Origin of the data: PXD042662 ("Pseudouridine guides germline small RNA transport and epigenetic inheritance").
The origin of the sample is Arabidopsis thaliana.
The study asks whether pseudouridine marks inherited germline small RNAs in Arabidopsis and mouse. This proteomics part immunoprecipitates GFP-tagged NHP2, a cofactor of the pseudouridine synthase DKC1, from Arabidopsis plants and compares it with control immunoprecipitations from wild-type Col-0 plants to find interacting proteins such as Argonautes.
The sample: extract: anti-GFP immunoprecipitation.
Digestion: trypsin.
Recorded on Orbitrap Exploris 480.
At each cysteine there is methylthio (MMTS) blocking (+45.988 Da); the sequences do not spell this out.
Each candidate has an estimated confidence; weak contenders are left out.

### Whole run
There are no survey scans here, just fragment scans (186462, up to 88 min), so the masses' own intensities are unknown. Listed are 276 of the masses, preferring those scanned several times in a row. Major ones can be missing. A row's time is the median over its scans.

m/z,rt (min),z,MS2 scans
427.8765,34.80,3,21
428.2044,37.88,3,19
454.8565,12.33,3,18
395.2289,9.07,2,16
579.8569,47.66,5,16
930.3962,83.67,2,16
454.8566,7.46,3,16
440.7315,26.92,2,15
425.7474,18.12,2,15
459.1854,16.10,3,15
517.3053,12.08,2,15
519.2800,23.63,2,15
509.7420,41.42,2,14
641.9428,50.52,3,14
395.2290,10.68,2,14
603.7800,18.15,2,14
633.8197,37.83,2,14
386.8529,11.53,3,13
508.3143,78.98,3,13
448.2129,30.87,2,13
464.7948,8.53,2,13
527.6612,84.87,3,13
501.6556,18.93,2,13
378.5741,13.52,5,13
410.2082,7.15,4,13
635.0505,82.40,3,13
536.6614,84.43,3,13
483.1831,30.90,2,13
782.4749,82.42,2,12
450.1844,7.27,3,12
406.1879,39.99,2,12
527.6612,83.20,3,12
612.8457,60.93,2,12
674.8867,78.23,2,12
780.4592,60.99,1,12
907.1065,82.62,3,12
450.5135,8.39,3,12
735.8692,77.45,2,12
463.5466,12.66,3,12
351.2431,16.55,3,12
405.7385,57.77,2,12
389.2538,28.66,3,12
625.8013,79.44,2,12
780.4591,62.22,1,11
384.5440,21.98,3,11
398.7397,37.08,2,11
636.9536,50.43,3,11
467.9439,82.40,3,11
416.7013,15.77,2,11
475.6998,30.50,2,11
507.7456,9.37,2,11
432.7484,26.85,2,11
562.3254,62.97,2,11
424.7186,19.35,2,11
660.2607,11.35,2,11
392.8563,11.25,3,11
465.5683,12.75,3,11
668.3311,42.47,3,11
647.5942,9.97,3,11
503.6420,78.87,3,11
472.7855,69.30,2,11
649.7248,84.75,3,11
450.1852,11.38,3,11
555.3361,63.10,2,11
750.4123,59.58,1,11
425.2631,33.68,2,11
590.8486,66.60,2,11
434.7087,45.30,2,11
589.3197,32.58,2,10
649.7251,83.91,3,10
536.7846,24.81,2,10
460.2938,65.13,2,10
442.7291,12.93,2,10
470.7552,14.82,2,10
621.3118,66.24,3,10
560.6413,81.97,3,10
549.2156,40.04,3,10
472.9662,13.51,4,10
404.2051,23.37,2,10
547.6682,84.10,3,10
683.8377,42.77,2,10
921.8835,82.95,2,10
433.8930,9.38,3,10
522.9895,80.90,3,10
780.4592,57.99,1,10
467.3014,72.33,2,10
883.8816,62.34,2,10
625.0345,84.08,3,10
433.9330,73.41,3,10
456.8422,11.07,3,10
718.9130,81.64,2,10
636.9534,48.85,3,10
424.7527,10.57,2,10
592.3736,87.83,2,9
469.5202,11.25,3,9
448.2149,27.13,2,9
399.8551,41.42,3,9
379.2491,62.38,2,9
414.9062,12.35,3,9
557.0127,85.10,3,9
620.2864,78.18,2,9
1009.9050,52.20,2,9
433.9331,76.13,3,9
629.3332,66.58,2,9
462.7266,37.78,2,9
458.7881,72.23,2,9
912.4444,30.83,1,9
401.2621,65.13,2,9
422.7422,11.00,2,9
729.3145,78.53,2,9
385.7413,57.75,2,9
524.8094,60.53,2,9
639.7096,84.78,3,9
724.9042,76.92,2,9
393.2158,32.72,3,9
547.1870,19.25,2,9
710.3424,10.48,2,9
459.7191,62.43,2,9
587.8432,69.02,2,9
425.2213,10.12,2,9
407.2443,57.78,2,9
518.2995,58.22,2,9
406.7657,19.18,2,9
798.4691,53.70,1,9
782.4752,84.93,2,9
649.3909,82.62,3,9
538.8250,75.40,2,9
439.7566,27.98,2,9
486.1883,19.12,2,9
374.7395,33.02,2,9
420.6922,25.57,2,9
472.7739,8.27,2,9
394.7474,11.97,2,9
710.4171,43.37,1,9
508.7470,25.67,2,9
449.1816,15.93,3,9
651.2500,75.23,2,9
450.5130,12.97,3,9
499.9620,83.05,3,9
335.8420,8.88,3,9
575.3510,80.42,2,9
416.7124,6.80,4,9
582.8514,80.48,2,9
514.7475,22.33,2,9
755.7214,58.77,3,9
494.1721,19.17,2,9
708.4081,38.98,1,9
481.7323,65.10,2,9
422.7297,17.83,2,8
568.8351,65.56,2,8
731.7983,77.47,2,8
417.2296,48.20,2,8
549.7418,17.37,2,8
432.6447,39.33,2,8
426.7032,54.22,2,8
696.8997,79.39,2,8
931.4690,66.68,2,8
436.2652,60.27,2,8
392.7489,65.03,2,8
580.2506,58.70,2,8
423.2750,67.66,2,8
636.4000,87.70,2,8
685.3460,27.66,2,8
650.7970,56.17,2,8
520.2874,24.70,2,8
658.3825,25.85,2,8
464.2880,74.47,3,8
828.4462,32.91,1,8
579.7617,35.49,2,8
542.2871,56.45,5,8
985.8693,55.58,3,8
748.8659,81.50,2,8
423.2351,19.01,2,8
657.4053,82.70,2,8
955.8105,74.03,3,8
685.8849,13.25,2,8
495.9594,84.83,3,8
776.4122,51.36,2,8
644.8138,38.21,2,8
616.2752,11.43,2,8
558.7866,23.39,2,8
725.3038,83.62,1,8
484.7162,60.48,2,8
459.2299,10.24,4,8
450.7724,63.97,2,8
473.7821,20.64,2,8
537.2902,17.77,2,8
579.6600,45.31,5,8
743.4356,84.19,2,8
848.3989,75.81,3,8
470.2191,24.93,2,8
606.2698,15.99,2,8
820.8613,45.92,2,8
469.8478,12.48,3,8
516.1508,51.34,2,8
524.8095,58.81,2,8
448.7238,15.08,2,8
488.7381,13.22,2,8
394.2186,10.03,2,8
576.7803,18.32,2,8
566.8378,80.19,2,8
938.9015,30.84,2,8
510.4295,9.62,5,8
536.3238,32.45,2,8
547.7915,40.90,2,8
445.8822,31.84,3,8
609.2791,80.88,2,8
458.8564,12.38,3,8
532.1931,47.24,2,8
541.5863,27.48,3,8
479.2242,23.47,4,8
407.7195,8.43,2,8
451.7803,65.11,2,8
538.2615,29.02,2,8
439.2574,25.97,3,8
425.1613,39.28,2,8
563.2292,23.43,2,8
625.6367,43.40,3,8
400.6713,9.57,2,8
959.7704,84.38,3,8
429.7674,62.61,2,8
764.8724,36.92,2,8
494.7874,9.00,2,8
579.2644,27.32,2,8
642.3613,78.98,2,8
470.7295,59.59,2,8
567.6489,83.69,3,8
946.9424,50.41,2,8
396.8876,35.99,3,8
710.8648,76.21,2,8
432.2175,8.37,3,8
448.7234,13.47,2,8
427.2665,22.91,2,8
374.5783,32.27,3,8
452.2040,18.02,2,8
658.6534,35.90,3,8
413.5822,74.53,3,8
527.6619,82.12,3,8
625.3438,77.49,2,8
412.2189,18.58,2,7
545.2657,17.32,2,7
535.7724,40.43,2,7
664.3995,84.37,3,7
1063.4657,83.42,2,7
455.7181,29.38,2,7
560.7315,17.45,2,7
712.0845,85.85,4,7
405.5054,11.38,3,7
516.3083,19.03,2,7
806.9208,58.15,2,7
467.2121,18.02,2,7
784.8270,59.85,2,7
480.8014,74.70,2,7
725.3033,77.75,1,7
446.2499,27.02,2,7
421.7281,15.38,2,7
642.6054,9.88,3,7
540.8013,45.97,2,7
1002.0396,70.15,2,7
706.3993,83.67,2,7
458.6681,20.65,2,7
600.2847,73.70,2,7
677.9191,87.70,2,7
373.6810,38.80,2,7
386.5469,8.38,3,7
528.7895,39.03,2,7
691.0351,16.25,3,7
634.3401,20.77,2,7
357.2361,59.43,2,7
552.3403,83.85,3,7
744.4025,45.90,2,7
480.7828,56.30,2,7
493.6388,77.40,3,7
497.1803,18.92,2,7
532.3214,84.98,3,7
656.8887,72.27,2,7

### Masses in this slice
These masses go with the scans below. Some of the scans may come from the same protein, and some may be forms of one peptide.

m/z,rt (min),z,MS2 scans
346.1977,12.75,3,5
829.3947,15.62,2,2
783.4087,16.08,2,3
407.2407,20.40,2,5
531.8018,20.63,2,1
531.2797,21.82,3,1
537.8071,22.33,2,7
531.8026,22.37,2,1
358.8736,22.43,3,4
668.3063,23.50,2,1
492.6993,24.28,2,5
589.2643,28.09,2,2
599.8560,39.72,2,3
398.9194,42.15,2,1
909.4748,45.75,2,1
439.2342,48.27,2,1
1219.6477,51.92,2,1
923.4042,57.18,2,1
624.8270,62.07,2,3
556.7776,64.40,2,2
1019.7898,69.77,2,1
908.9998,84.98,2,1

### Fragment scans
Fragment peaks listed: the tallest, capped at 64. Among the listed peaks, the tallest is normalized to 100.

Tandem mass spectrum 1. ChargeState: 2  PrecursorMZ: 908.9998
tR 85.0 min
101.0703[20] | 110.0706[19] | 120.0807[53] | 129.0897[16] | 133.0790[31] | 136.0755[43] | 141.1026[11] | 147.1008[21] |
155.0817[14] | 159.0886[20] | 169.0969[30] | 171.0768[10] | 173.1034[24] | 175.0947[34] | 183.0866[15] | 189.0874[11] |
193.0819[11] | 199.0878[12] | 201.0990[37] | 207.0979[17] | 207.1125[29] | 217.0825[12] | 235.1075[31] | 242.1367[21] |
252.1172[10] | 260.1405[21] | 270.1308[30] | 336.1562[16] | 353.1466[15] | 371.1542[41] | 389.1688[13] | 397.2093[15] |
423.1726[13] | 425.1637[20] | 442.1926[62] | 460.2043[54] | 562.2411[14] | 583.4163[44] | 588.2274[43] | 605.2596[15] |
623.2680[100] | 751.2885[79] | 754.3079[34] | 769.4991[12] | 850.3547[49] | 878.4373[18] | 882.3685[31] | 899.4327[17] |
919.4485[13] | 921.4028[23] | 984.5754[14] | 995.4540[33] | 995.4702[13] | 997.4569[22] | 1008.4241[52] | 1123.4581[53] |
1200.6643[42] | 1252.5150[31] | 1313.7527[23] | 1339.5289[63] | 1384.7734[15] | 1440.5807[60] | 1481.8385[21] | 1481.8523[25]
Potential peptides:
- SFTPAIDTSQWPILLK | 0.99
Fragment ions: 101.07 -> imm. Q, 120.08 -> imm. F, 207.11 -> a_2, 235.11 -> b_2, 336.16 -> b_3, 583.42 -> y_5, 769.50 -> y_6, 984.58 -> y_8, 1200.66 -> y_10, 1313.75 -> y_11, 1384.77 -> y_12, 1481.84 -> y_13

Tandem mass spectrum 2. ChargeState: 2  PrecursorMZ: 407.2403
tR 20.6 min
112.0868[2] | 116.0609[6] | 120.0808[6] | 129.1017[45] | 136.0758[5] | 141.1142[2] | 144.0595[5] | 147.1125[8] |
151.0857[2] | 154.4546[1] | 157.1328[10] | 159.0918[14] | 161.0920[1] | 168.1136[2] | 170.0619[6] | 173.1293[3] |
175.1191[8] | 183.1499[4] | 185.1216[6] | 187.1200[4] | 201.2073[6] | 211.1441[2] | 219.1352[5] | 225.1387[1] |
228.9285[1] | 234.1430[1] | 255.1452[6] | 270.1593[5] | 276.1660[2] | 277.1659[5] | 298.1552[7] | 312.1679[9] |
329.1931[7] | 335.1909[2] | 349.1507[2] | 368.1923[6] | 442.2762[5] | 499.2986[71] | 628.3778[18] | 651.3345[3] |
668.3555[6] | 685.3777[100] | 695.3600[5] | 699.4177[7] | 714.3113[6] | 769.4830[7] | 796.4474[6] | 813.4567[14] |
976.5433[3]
Potential peptides:
- KWGLGPR | 0.99
Fragment ions: 112.09 -> imm. R-NH3, 159.09 -> imm. W, 175.12 -> y_1, 234.14 -> b_4-H2O^2, 255.15 -> y_2-NH3, 298.16 -> b_2-NH3, 312.17 -> y_3-NH3, 329.19 -> y_3, 442.28 -> y_4, 499.30 -> y_5, 668.36 -> y_6-NH3, 685.38 -> y_6

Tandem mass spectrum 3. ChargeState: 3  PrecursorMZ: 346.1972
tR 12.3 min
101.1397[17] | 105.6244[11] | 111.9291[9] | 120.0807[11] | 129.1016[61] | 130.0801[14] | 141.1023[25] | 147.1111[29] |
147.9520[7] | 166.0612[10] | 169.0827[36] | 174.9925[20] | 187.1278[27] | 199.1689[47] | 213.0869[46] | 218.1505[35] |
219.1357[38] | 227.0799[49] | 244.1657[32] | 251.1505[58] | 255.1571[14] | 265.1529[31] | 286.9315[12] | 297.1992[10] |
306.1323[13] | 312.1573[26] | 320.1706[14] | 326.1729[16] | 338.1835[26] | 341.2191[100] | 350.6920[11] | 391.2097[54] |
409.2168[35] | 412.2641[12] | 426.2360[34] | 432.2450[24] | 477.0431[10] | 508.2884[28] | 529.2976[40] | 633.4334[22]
Potential peptides:
- LHSAVPDVAK | 0.99
Fragment ions: 129.10 -> y_1-H2O, 147.11 -> y_1, 218.15 -> y_2, 251.15 -> b_2, 265.15 -> y_5^2, 312.16 -> int. VPD, 320.17 -> b_3-H2O, 338.18 -> b_3, 391.21 -> b_4-H2O, 409.22 -> b_4, 432.25 -> y_4, 508.29 -> b_5, 529.30 -> y_5

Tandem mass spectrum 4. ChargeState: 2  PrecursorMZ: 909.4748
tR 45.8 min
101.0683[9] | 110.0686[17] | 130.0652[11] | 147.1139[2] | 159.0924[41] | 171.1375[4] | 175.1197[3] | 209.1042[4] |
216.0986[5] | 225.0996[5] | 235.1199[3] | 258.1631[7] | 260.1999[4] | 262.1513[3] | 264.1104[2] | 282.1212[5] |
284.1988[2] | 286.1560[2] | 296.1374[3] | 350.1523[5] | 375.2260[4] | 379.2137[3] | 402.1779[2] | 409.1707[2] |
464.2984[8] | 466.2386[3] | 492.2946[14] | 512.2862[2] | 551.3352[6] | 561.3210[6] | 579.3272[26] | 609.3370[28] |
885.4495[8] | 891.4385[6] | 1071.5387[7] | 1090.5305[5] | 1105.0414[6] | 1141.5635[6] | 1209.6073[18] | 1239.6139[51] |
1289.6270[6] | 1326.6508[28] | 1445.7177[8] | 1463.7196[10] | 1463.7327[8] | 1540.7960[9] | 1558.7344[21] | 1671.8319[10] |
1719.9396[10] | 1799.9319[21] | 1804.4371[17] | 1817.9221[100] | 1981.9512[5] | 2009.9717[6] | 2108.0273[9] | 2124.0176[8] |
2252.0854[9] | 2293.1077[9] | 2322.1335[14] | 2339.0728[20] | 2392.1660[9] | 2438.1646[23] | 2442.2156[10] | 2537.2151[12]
Potential peptides:
- IGIAHSPAWFEPHDLK | 0.99
Fragment ions: 110.07 -> imm. H, 147.11 -> y_1, 159.09 -> imm. W, 209.10 -> int. AH, 225.10 -> int. HS, 235.12 -> int. PH, 260.20 -> y_2, 284.20 -> b_3, 296.14 -> int. AHS, 375.23 -> y_3, 464.30 -> a_5, 492.29 -> b_5, 512.29 -> y_4, 551.34 -> a_6, 561.32 -> b_6-H2O, 579.33 -> b_6, 609.34 -> y_5, 885.45 -> y_7, 1071.54 -> y_8, 1209.61 -> b_11, 1239.61 -> y_10, 1326.65 -> y_11, 1445.72 -> y_12-H2O, 1463.72 -> y_12, 1558.73 -> b_14, 1671.83 -> b_15

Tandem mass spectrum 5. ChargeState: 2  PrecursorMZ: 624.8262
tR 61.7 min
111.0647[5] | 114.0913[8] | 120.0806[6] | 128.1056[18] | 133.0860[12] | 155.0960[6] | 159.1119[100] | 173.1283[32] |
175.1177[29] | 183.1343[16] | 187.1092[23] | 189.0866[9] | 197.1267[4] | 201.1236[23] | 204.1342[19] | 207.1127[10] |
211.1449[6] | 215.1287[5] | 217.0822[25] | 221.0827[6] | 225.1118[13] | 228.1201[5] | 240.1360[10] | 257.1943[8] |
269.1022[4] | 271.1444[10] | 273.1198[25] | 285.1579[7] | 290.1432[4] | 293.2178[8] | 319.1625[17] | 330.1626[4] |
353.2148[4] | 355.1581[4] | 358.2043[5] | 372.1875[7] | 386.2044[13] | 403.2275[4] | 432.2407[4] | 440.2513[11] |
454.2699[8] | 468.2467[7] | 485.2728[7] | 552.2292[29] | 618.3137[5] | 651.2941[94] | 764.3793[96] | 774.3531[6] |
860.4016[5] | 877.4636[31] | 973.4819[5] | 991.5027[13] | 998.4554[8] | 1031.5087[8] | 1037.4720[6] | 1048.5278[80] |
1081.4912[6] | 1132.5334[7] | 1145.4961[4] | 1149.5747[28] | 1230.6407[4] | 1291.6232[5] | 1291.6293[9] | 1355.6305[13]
Potential peptides:
- VTGNLIVCIDR | 0.99
Fragment ions: 173.13 -> a_2, 175.12 -> y_1, 201.12 -> b_2, 240.14 -> b_3-H2O, 273.12 -> y_2-NH3, 285.16 -> int. GNL, 290.14 -> y_2, 355.16 -> b_4-NH3, 372.19 -> b_4, 386.20 -> y_3-NH3, 403.23 -> y_3, 468.25 -> b_5-NH3, 485.27 -> b_5, 552.23 -> y_4, 651.29 -> y_5, 764.38 -> y_6, 877.46 -> y_7, 991.50 -> y_8, 1031.51 -> y_9-NH3, 1048.53 -> y_9, 1149.57 -> y_10

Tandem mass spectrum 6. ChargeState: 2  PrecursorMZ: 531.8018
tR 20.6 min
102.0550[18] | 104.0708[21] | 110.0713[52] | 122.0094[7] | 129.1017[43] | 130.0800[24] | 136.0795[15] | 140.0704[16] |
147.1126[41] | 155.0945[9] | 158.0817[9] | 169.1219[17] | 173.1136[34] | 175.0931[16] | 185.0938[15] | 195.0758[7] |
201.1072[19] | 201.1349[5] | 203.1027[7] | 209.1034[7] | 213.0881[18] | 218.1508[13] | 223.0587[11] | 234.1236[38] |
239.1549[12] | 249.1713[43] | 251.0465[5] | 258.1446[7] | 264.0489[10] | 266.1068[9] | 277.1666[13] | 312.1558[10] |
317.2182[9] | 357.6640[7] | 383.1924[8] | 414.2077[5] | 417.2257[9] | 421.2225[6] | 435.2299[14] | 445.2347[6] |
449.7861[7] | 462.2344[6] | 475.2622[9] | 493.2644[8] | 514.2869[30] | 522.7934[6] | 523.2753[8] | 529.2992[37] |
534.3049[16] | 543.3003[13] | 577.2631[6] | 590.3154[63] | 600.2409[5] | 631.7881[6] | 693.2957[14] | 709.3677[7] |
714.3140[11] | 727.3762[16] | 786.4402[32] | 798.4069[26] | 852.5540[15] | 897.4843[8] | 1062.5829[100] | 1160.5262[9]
Relative to scan 3, the neutral mass is about 26.02 Da heavier. The peaks in common include that scan's y_1, y_2 and y_5. Shifted by that mass: that scan's b_2 to 277.17, b_4 to 435.23, b_5 to 534.30.
Potential peptides:
- (+26.02)-LHSAVPDVAK | 0.80
Fragment ions: 110.07 -> imm. H, 129.10 -> y_1-H2O, 147.11 -> y_1, 218.15 -> y_2, 249.17 -> a_2, 258.14 -> int. SAV, 277.17 -> b_2, 312.16 -> int. VPD, 317.22 -> y_3, 383.19 -> int. AVPD, 417.23 -> b_4-H2O, 435.23 -> b_4, 522.79 -> prec-H2O^2, 529.30 -> y_5, 534.30 -> b_5, 786.44 -> y_8

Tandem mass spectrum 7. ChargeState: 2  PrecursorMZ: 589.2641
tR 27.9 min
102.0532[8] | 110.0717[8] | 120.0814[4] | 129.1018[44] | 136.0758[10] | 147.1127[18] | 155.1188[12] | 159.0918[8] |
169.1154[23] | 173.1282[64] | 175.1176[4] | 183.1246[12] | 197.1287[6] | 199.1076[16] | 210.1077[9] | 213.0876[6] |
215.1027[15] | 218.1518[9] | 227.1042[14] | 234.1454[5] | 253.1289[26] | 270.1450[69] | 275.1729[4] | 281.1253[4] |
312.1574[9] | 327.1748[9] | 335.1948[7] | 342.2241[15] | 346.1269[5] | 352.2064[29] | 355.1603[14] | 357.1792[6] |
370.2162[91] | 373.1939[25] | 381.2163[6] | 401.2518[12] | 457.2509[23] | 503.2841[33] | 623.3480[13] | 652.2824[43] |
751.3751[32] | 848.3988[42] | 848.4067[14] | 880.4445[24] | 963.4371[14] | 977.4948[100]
Potential peptides:
- VDDPVCPATSK | 0.99
Fragment ions: 129.10 -> y_1-H2O, 147.11 -> y_1, 215.10 -> b_2, 234.15 -> y_2, 335.19 -> y_3, 503.28 -> y_5, 652.28 -> y_6, 848.40 -> y_8, 963.44 -> y_9

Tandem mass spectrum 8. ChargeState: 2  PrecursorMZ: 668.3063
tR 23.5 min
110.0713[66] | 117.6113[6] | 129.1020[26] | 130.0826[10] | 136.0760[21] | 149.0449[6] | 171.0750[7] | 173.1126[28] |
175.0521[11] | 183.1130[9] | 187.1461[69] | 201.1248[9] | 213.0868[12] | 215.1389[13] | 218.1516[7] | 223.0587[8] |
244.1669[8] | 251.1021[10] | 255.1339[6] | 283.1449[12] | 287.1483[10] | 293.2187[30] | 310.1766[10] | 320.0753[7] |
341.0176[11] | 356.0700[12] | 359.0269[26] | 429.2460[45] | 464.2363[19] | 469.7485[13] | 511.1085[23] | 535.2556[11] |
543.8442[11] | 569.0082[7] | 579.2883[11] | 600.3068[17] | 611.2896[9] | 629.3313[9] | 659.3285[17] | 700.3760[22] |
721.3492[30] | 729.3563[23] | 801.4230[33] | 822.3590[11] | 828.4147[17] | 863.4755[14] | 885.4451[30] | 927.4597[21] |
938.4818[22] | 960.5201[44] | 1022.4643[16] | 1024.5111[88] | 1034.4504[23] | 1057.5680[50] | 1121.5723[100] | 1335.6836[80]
Potential peptides:
- ISTCGVEGNPGQK | 0.90
Fragment ions: 129.10 -> y_1-H2O, 183.11 -> b_2-H2O, 201.12 -> b_2, 429.25 -> y_4, 600.31 -> y_6, 729.36 -> y_7, 828.41 -> y_8, 885.45 -> y_9, 1034.45 -> y_10

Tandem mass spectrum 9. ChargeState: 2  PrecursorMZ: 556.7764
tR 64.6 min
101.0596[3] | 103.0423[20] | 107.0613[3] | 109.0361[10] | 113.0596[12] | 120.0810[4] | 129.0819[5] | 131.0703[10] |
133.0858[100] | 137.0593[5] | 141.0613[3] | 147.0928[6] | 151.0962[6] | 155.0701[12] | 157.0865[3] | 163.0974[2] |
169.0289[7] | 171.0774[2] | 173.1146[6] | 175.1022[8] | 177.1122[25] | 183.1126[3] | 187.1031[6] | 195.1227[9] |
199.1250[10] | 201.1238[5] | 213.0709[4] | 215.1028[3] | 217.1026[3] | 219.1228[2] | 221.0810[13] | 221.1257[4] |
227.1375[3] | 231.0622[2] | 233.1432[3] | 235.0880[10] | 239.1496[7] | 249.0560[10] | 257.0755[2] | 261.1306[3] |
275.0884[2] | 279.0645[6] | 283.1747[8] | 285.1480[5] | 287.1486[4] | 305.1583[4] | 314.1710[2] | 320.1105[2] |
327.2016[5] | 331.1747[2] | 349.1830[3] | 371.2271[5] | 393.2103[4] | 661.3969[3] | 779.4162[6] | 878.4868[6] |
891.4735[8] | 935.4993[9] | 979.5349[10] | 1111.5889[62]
Potential peptides: no reliable match

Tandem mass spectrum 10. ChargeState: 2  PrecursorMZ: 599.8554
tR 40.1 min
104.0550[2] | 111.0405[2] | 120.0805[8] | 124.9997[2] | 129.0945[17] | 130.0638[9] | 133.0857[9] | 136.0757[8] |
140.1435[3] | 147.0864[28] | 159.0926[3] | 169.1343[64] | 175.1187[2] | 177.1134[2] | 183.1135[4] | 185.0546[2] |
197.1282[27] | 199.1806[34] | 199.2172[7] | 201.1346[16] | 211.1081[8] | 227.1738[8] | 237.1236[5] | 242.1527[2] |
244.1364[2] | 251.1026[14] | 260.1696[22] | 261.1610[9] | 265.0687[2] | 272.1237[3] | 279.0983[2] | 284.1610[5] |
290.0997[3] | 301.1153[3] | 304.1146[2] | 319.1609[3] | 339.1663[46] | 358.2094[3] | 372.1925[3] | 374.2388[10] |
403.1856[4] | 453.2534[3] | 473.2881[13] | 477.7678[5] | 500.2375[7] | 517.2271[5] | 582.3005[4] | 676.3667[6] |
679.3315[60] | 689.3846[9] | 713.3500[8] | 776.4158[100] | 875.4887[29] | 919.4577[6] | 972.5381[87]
Potential peptides:
- IIPVSTDVNIK | 0.95
Fragment ions: 199.18 -> a_2, 227.17 -> b_2, 284.16 -> int. PVS, 304.11 -> int. STD, 374.24 -> y_3, 403.19 -> int. VSTD, 477.77 -> y_9-H2O^2, 500.24 -> int. PVSTD, 689.38 -> y_6, 776.42 -> y_7, 875.49 -> y_8, 972.54 -> y_9

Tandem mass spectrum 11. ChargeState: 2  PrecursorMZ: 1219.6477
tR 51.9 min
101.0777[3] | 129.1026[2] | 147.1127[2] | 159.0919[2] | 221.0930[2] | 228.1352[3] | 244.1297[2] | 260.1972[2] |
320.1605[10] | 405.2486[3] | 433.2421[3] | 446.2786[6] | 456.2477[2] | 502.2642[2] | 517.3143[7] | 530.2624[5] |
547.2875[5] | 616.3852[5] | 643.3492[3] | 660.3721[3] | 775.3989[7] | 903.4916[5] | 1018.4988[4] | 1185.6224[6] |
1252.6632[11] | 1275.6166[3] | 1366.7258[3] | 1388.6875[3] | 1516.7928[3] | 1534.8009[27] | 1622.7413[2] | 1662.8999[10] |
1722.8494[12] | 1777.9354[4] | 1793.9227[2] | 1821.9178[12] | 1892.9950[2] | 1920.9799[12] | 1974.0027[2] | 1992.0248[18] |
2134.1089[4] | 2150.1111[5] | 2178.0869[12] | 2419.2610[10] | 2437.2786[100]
Potential peptides:
- YGVINLDKPANPSSHEVVAWIK at M+1 | 0.99
Fragment ions: 129.10 -> y_1-H2O, 147.11 -> y_1, 159.09 -> imm. W, 221.09 -> b_2, 228.14 -> int. IN, 244.13 -> int. DK, 260.20 -> y_2, 320.16 -> b_3, 405.25 -> a_4, 433.24 -> b_4, 446.28 -> y_3, 456.25 -> int. INLD, 517.31 -> y_4, 530.26 -> b_5-NH3, 547.29 -> b_5, 616.39 -> y_5, 643.35 -> b_6-NH3, 660.37 -> b_6, 775.40 -> b_7, 903.49 -> b_8, 1185.62 -> b_11, 1252.66 -> y_11, 1366.73 -> y_12, 1516.79 -> y_14-H2O, 1534.80 -> y_14, 1662.90 -> y_15, 1722.85 -> b_16, 1777.94 -> y_16, 1793.92 -> a_17, 1821.92 -> b_17, 1893.00 -> a_18, 1920.98 -> b_18, 1974.00 -> b_19-H2O, 1992.02 -> b_19, 2150.11 -> a_20, 2178.09 -> b_20, 2437.28 -> prec

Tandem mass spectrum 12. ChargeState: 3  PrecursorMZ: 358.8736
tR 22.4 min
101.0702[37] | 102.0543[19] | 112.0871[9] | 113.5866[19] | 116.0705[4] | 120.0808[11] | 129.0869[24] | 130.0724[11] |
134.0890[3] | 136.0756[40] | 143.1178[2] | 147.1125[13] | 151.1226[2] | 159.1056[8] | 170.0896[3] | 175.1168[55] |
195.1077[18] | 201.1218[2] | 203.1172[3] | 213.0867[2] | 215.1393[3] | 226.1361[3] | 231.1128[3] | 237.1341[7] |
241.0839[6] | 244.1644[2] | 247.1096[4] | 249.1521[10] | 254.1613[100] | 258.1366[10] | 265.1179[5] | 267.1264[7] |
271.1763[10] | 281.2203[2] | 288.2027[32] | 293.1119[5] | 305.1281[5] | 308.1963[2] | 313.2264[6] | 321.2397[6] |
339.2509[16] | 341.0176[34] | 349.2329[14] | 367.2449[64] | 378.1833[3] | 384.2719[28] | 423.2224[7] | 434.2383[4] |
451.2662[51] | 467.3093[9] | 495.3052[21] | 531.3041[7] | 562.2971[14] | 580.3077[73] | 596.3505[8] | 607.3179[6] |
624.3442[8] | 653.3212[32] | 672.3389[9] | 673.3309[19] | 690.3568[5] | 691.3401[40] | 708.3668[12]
Potential peptides:
- RPLQEYIR | 0.99
Fragment ions: 101.07 -> imm. Q, 102.05 -> imm. E, 112.09 -> imm. R-NH3, 136.08 -> imm. Y, 175.12 -> y_1, 226.14 -> y_3^2, 237.13 -> b_2-NH3, 254.16 -> b_2, 265.12 -> int. EY-CO, 271.18 -> y_2-NH3, 288.20 -> y_2, 293.11 -> int. EY, 339.25 -> a_3, 349.23 -> b_3-H2O, 367.24 -> b_3, 434.24 -> y_3-NH3, 451.27 -> y_3, 467.31 -> a_4, 495.31 -> b_4, 562.30 -> y_4-H2O, 580.31 -> y_4, 596.35 -> a_5, 607.32 -> b_5-NH3, 624.34 -> b_5, 690.36 -> y_5-H2O, 691.34 -> y_5-NH3, 708.37 -> y_5

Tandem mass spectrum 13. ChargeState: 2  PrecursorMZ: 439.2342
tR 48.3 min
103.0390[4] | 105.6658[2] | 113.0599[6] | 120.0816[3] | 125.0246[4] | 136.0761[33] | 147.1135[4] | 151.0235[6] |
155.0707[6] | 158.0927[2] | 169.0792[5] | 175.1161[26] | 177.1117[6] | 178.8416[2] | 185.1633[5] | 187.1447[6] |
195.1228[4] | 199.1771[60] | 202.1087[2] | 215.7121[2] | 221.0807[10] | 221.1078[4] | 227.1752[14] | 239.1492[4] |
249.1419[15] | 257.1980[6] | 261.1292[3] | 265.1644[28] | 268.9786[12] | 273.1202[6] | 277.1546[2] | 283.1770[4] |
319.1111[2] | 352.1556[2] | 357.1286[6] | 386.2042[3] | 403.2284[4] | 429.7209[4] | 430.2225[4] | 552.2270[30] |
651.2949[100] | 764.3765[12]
Against scan 5, this peptide measures about 371.18 Da lighter. The peaks in common include scan 5's y_1, y_3, y_4, y_5 and y_6.
Potential peptides:
- LIVCIDR | 0.99
Fragment ions: 158.09 -> y_1-NH3, 175.12 -> y_1, 199.18 -> a_2, 227.18 -> b_2, 273.12 -> y_2-NH3, 386.20 -> y_3-NH3, 403.23 -> y_3, 552.23 -> y_4, 651.29 -> y_5, 764.38 -> y_6

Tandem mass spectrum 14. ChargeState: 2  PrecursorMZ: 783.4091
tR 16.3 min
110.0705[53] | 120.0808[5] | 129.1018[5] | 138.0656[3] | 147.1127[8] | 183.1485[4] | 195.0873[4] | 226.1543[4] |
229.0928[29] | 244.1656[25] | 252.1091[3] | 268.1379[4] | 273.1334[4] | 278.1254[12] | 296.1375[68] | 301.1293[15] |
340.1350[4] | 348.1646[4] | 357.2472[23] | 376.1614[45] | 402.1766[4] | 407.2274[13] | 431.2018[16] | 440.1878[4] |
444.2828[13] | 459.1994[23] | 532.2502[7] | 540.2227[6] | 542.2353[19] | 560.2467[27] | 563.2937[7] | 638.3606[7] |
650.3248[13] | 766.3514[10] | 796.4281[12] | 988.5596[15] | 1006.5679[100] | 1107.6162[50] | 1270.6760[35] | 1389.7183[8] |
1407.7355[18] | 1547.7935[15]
Potential peptides:
- TGHYTPISAGHSPLK | 0.98
Fragment ions: 110.07 -> imm. H, 129.10 -> y_1-H2O, 147.11 -> y_1, 195.09 -> int. GH, 268.14 -> a_3, 273.13 -> int. HY-CO, 278.13 -> b_3-H2O, 296.14 -> b_3, 301.13 -> int. HY, 357.25 -> y_3, 402.18 -> int. HYT, 431.20 -> a_4, 444.28 -> y_4, 459.20 -> b_4, 532.25 -> a_5, 542.24 -> b_5-H2O, 560.25 -> b_5, 563.29 -> int. PISAGH, 638.36 -> y_6, 796.43 -> y_8, 988.56 -> y_10-H2O, 1006.57 -> y_10, 1107.62 -> y_11, 1270.68 -> y_12, 1389.72 -> y_13-H2O, 1407.74 -> y_13

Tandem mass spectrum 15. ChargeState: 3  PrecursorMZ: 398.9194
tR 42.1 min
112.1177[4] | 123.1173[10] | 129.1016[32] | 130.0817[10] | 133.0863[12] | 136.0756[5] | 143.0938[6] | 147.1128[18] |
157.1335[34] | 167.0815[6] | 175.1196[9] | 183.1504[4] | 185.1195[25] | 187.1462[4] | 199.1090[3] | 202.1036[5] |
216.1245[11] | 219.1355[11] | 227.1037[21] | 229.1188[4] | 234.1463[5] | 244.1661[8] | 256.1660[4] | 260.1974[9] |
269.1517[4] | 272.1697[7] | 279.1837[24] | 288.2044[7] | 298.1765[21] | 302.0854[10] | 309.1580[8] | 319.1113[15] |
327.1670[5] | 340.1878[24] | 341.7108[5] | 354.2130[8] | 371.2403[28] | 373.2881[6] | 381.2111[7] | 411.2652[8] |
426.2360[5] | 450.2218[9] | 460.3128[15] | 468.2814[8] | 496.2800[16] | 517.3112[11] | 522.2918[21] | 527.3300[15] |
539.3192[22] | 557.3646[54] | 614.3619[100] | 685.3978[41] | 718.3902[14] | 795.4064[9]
Potential peptides:
- AKPELVPSLLK | 0.50
- AKPEIVPSLLK | 0.50
Leucine and isoleucine cannot be told apart here.
Fragment ions under the best match: 129.10 -> y_1-H2O, 147.11 -> y_1, 187.15 -> y_3^2, 260.20 -> y_2, 279.18 -> y_5^2, 298.18 -> int. PSL, 340.19 -> int. PEL, 426.24 -> b_4, 460.31 -> y_4, 468.28 -> b_9^2, 522.29 -> b_5-NH3, 539.32 -> b_5, 557.36 -> y_5

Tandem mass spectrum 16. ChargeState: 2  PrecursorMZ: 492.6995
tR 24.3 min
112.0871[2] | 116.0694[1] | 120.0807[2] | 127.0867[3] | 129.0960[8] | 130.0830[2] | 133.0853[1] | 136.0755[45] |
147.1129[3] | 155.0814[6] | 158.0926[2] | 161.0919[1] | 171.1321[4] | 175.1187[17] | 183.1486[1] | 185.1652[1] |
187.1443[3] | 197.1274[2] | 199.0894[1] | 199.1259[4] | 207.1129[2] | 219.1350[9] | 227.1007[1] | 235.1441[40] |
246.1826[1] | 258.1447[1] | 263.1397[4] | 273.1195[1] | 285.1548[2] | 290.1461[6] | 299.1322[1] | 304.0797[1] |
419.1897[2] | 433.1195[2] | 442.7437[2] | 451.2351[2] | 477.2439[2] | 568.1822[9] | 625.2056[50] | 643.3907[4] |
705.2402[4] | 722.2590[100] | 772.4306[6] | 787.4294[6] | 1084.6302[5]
Potential peptides:
- YVPGCEDR | 0.99
Fragment ions: 112.09 -> imm. R-NH3, 127.09 -> int. PG-CO, 136.08 -> imm. Y, 155.08 -> int. PG, 158.09 -> y_1-NH3, 175.12 -> y_1, 197.13 -> int. VP, 235.14 -> a_2, 263.14 -> b_2, 273.12 -> y_2-NH3, 290.15 -> y_2, 304.08 -> int. PGC, 419.19 -> y_3, 433.12 -> int. PGCE, 568.18 -> y_4, 625.21 -> y_5, 705.24 -> y_6-NH3, 722.26 -> y_6

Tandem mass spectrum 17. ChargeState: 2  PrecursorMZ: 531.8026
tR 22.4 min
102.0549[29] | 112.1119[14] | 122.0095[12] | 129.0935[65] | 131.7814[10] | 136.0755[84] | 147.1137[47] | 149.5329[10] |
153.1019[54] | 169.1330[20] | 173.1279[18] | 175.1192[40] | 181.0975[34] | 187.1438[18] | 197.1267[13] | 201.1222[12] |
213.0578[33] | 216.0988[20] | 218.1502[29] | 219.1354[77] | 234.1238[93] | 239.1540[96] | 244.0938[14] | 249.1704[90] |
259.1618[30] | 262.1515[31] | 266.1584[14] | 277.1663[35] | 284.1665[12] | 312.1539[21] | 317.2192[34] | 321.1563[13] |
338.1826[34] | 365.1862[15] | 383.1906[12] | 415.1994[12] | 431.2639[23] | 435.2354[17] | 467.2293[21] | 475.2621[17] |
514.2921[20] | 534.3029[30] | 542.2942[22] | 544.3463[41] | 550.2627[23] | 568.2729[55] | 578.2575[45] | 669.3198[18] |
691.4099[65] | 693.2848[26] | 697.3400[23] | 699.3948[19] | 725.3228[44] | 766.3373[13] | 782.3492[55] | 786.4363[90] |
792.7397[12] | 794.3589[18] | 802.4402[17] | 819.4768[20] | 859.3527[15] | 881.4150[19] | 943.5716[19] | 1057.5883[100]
Potential peptides:
- (+26.02)-LHSAVPDVAK | 0.40
Fragment ions: 112.11 -> a_1, 147.11 -> y_1, 201.12 -> y_2-NH3, 218.15 -> y_2, 249.17 -> a_2, 277.17 -> b_2, 312.15 -> int. VPD, 317.22 -> y_3, 383.19 -> int. AVPD, 435.24 -> b_4, 534.30 -> b_5, 786.44 -> y_8

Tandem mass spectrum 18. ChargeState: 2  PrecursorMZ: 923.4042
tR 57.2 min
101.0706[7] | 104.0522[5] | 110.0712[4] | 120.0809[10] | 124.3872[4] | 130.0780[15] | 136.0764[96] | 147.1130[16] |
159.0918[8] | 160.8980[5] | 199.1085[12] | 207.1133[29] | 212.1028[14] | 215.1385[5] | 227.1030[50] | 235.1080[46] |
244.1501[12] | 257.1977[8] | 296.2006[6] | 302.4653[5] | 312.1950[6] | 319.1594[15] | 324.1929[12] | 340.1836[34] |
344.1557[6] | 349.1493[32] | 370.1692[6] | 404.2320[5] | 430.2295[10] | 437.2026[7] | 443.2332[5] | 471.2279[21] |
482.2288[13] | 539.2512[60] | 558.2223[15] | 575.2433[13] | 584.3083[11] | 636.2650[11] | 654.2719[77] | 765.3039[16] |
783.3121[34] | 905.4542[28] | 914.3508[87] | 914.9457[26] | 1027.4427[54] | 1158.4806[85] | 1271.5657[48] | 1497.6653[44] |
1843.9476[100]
Potential peptides:
- YANPEIMIMEN(+0.98)GYGDK | 0.99
Fragment ions: 104.05 -> imm. M, 136.08 -> imm. Y, 147.11 -> y_1, 199.11 -> int. PE-CO, 207.11 -> a_2, 212.10 -> int. NP, 227.10 -> int. PE, 235.11 -> b_2, 319.16 -> y_3, 349.15 -> b_3, 471.23 -> int. PEIM, 482.23 -> y_4, 539.25 -> y_5, 558.22 -> b_5-NH3, 575.24 -> b_5, 584.31 -> int. PEIMI, 636.27 -> y_6-H2O, 654.27 -> y_6, 765.30 -> y_7-H2O, 783.31 -> y_7, 914.35 -> y_8, 1027.44 -> y_9, 1158.48 -> y_10, 1271.57 -> y_11, 1497.67 -> y_13

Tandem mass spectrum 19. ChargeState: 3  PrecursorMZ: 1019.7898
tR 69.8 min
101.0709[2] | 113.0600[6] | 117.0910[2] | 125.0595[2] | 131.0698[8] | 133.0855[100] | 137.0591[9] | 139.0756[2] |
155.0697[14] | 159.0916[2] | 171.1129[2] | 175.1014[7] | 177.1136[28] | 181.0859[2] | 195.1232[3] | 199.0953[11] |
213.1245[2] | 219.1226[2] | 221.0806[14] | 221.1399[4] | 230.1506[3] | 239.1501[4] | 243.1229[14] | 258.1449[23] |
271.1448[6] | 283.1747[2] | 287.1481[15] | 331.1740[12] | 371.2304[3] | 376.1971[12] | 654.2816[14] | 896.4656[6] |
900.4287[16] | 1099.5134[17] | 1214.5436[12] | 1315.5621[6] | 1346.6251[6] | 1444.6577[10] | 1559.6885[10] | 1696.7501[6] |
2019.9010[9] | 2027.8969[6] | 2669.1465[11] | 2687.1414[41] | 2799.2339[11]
Potential peptides:
- SGILGENNNMVTMHDVMDAQFVYDNSR | 0.90
Fragment ions: 101.07 -> imm. Q, 230.15 -> a_3, 258.14 -> b_3, 371.23 -> b_4, 376.20 -> y_3, 654.28 -> y_5, 900.43 -> y_7, 1099.51 -> y_9, 1214.54 -> y_10, 1315.56 -> y_22^2, 1444.66 -> y_12, 1559.69 -> y_13, 1696.75 -> y_14, 2027.90 -> y_17, 2669.15 -> y_23-H2O, 2687.14 -> y_23

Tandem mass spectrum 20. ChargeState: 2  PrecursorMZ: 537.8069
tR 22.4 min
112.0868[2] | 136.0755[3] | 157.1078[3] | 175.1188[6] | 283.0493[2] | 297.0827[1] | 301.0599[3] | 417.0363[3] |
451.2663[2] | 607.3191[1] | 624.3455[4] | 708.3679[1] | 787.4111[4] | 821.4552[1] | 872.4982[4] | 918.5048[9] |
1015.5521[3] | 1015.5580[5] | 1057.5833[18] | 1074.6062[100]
The same neutral mass as scan 12, in a different charge state and at about the same time. The peaks in common include scan 12's b_5, y_1, y_3 and y_5.
Potential peptides:
- RPLQEYIR | 0.99
Fragment ions: 112.09 -> imm. R-NH3, 136.08 -> imm. Y, 157.11 -> y_1-H2O, 175.12 -> y_1, 451.27 -> y_3, 607.32 -> b_5-NH3, 624.35 -> b_5, 708.37 -> y_5, 787.41 -> b_6, 821.46 -> y_6, 918.50 -> y_7, 1074.61 -> prec

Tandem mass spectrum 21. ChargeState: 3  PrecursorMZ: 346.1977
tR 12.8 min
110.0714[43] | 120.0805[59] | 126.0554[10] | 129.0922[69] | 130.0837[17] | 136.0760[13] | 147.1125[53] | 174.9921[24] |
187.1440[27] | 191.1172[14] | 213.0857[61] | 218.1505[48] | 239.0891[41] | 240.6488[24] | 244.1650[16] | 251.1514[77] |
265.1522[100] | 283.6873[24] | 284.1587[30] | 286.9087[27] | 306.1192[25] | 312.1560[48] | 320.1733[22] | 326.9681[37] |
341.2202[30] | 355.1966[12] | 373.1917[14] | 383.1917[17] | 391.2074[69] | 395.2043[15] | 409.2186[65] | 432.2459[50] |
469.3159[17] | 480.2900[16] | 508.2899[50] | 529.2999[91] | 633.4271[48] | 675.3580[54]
Same precursor as scan 3 and at about the same time. Recurring here: that scan's b_2, b_4, b_5, y_1, y_2, y_4, y_5 and y_5^2.
Potential peptides:
- LHSAVPDVAK | 0.99
Fragment ions: 110.07 -> imm. H, 130.08 -> y_1-NH3, 147.11 -> y_1, 213.09 -> int. PD, 218.15 -> y_2, 251.15 -> b_2, 265.15 -> y_5^2, 312.16 -> int. VPD, 320.17 -> b_3-H2O, 355.20 -> int. SAVP, 383.19 -> int. AVPD, 391.21 -> b_4-H2O, 395.20 -> int. HSAV, 409.22 -> b_4, 432.25 -> y_4, 480.29 -> a_5, 508.29 -> b_5, 529.30 -> y_5

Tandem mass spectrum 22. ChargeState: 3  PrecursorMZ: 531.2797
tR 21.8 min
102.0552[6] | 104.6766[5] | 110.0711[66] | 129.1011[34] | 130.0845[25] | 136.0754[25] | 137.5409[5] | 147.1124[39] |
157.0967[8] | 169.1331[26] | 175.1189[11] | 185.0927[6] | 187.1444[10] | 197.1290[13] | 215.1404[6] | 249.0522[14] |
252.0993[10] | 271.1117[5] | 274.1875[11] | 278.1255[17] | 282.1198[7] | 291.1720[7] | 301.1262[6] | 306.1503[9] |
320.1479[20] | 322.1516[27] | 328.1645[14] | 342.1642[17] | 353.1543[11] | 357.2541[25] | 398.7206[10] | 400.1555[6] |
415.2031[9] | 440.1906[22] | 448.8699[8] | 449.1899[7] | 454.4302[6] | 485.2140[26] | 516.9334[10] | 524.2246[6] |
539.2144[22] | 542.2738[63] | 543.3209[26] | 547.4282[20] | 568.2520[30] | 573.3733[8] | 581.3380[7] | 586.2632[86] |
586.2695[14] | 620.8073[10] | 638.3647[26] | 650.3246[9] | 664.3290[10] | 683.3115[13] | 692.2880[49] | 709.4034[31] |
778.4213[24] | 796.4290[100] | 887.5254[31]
Compared with scan 14, this peptide measures about 26.01 Da heavier. The peaks in common include that scan's y_1, y_3, y_6 and y_8. Shifted by that mass: that scan's b_3 to 322.15, b_4 to 485.21, b_5 to 586.26.
Potential peptides:
- (+26.02)-TGHYTPISAGHSPLK | 0.85
Fragment ions: 110.07 -> imm. H, 129.10 -> y_1-H2O, 130.08 -> y_1-NH3, 136.08 -> imm. Y, 147.11 -> y_1, 157.10 -> a_2, 185.09 -> b_2, 282.12 -> int. GHS, 291.17 -> y_5^2, 322.15 -> b_3, 342.16 -> b_6^2, 357.25 -> y_3, 398.72 -> y_8^2, 485.21 -> b_4, 568.25 -> b_5-H2O, 581.34 -> y_5, 586.26 -> b_5, 638.36 -> y_6, 683.31 -> b_6, 709.40 -> y_7, 778.42 -> y_8-H2O, 796.43 -> y_8

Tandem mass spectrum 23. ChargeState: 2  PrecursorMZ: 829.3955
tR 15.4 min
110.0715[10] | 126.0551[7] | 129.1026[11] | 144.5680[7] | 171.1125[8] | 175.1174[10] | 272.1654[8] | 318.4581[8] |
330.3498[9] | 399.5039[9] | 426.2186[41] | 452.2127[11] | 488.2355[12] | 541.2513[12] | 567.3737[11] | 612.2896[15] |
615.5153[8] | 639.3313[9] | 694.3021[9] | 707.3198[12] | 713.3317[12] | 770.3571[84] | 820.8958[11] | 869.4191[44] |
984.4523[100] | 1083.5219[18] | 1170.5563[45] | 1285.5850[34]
Potential peptides:
- LGTTDSVDVGTADHNR | 0.99
Fragment ions: 110.07 -> imm. H, 171.11 -> b_2, 175.12 -> y_1, 272.17 -> b_3, 426.22 -> y_3, 488.24 -> b_5, 541.25 -> y_4, 612.29 -> y_5, 713.33 -> y_6, 770.36 -> y_7, 869.42 -> y_8, 984.45 -> y_9, 1083.52 -> y_10, 1170.56 -> y_11, 1285.59 -> y_12

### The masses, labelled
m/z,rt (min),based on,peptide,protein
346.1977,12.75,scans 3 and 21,LHSAVPDVAK,CBF5
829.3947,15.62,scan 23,LGTTDSVDVGTADHNR,BGLU21
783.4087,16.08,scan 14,TGHYTPISAGHSPLK,CBF5
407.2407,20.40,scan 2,KWGLGPR,CBF5
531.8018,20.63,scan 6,(+26.02)-LHSAVPDVAK (uncertain),"CBF5, if the peptide is right"
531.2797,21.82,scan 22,(+26.02)-TGHYTPISAGHSPLK,CBF5
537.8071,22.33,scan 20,RPLQEYIR,CBF5
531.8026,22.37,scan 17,(+26.02)-LHSAVPDVAK (only a guess),"CBF5, if the peptide is right"
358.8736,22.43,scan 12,RPLQEYIR,CBF5
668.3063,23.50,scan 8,ISTCGVEGNPGQK,Uncharacterized protein (A0A178W1G5)
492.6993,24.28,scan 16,YVPGCEDR,BGLU21
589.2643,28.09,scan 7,VDDPVCPATSK,BGLU21
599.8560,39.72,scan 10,IIPVSTDVNIK,Uncharacterized protein (A0A178W1G5)
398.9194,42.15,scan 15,AKPELVPSLLK (I or L uncertain),TL29
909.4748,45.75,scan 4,IGIAHSPAWFEPHDLK,BGLU21 (or a close relative)
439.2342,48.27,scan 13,LIVCIDR,CBF5
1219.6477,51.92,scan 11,YGVINLDKPANPSSHEVVAWIK at M+1,CBF5
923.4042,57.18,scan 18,YANPEIMIMEN(+0.98)GYGDK,BGLU21 (or a close relative)
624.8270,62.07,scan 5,VTGNLIVCIDR,CBF5
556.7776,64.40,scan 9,unknown,-
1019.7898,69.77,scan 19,SGILGENNNMVTMHDVMDAQFVYDNSR,CBF5
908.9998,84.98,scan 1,SFTPAIDTSQWPILLK,CBF5

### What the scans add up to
- Scans 1, 2, 3, 5, 11, 12, 13, 14, 19, 20, 21 and 22: 9 peptides of H/ACA ribonucleoprotein complex subunit 4 (CBF5, Q9LD90). These scans cover residues 33-48, 57-101, 119-129, 150-159, 242-268 and 370-376 of its 565 residues. Scans 6 and 17 may belong here too.
- Scans 4, 7, 16, 18 and 23: 5 peptides of Beta-glucosidase 21 (BGLU21, Q9C525). These scans cover residues 25-35, 226-233, 268-283 and 409-440 of its 524 residues. 2 of the peptides could also come from a close relative.
- Scans 8 and 10: 2 peptides of Uncharacterized protein (AXX17_At1g18760, A0A178W1G5). These scans cover residues 93-103 and 124-136 of its 196 residues.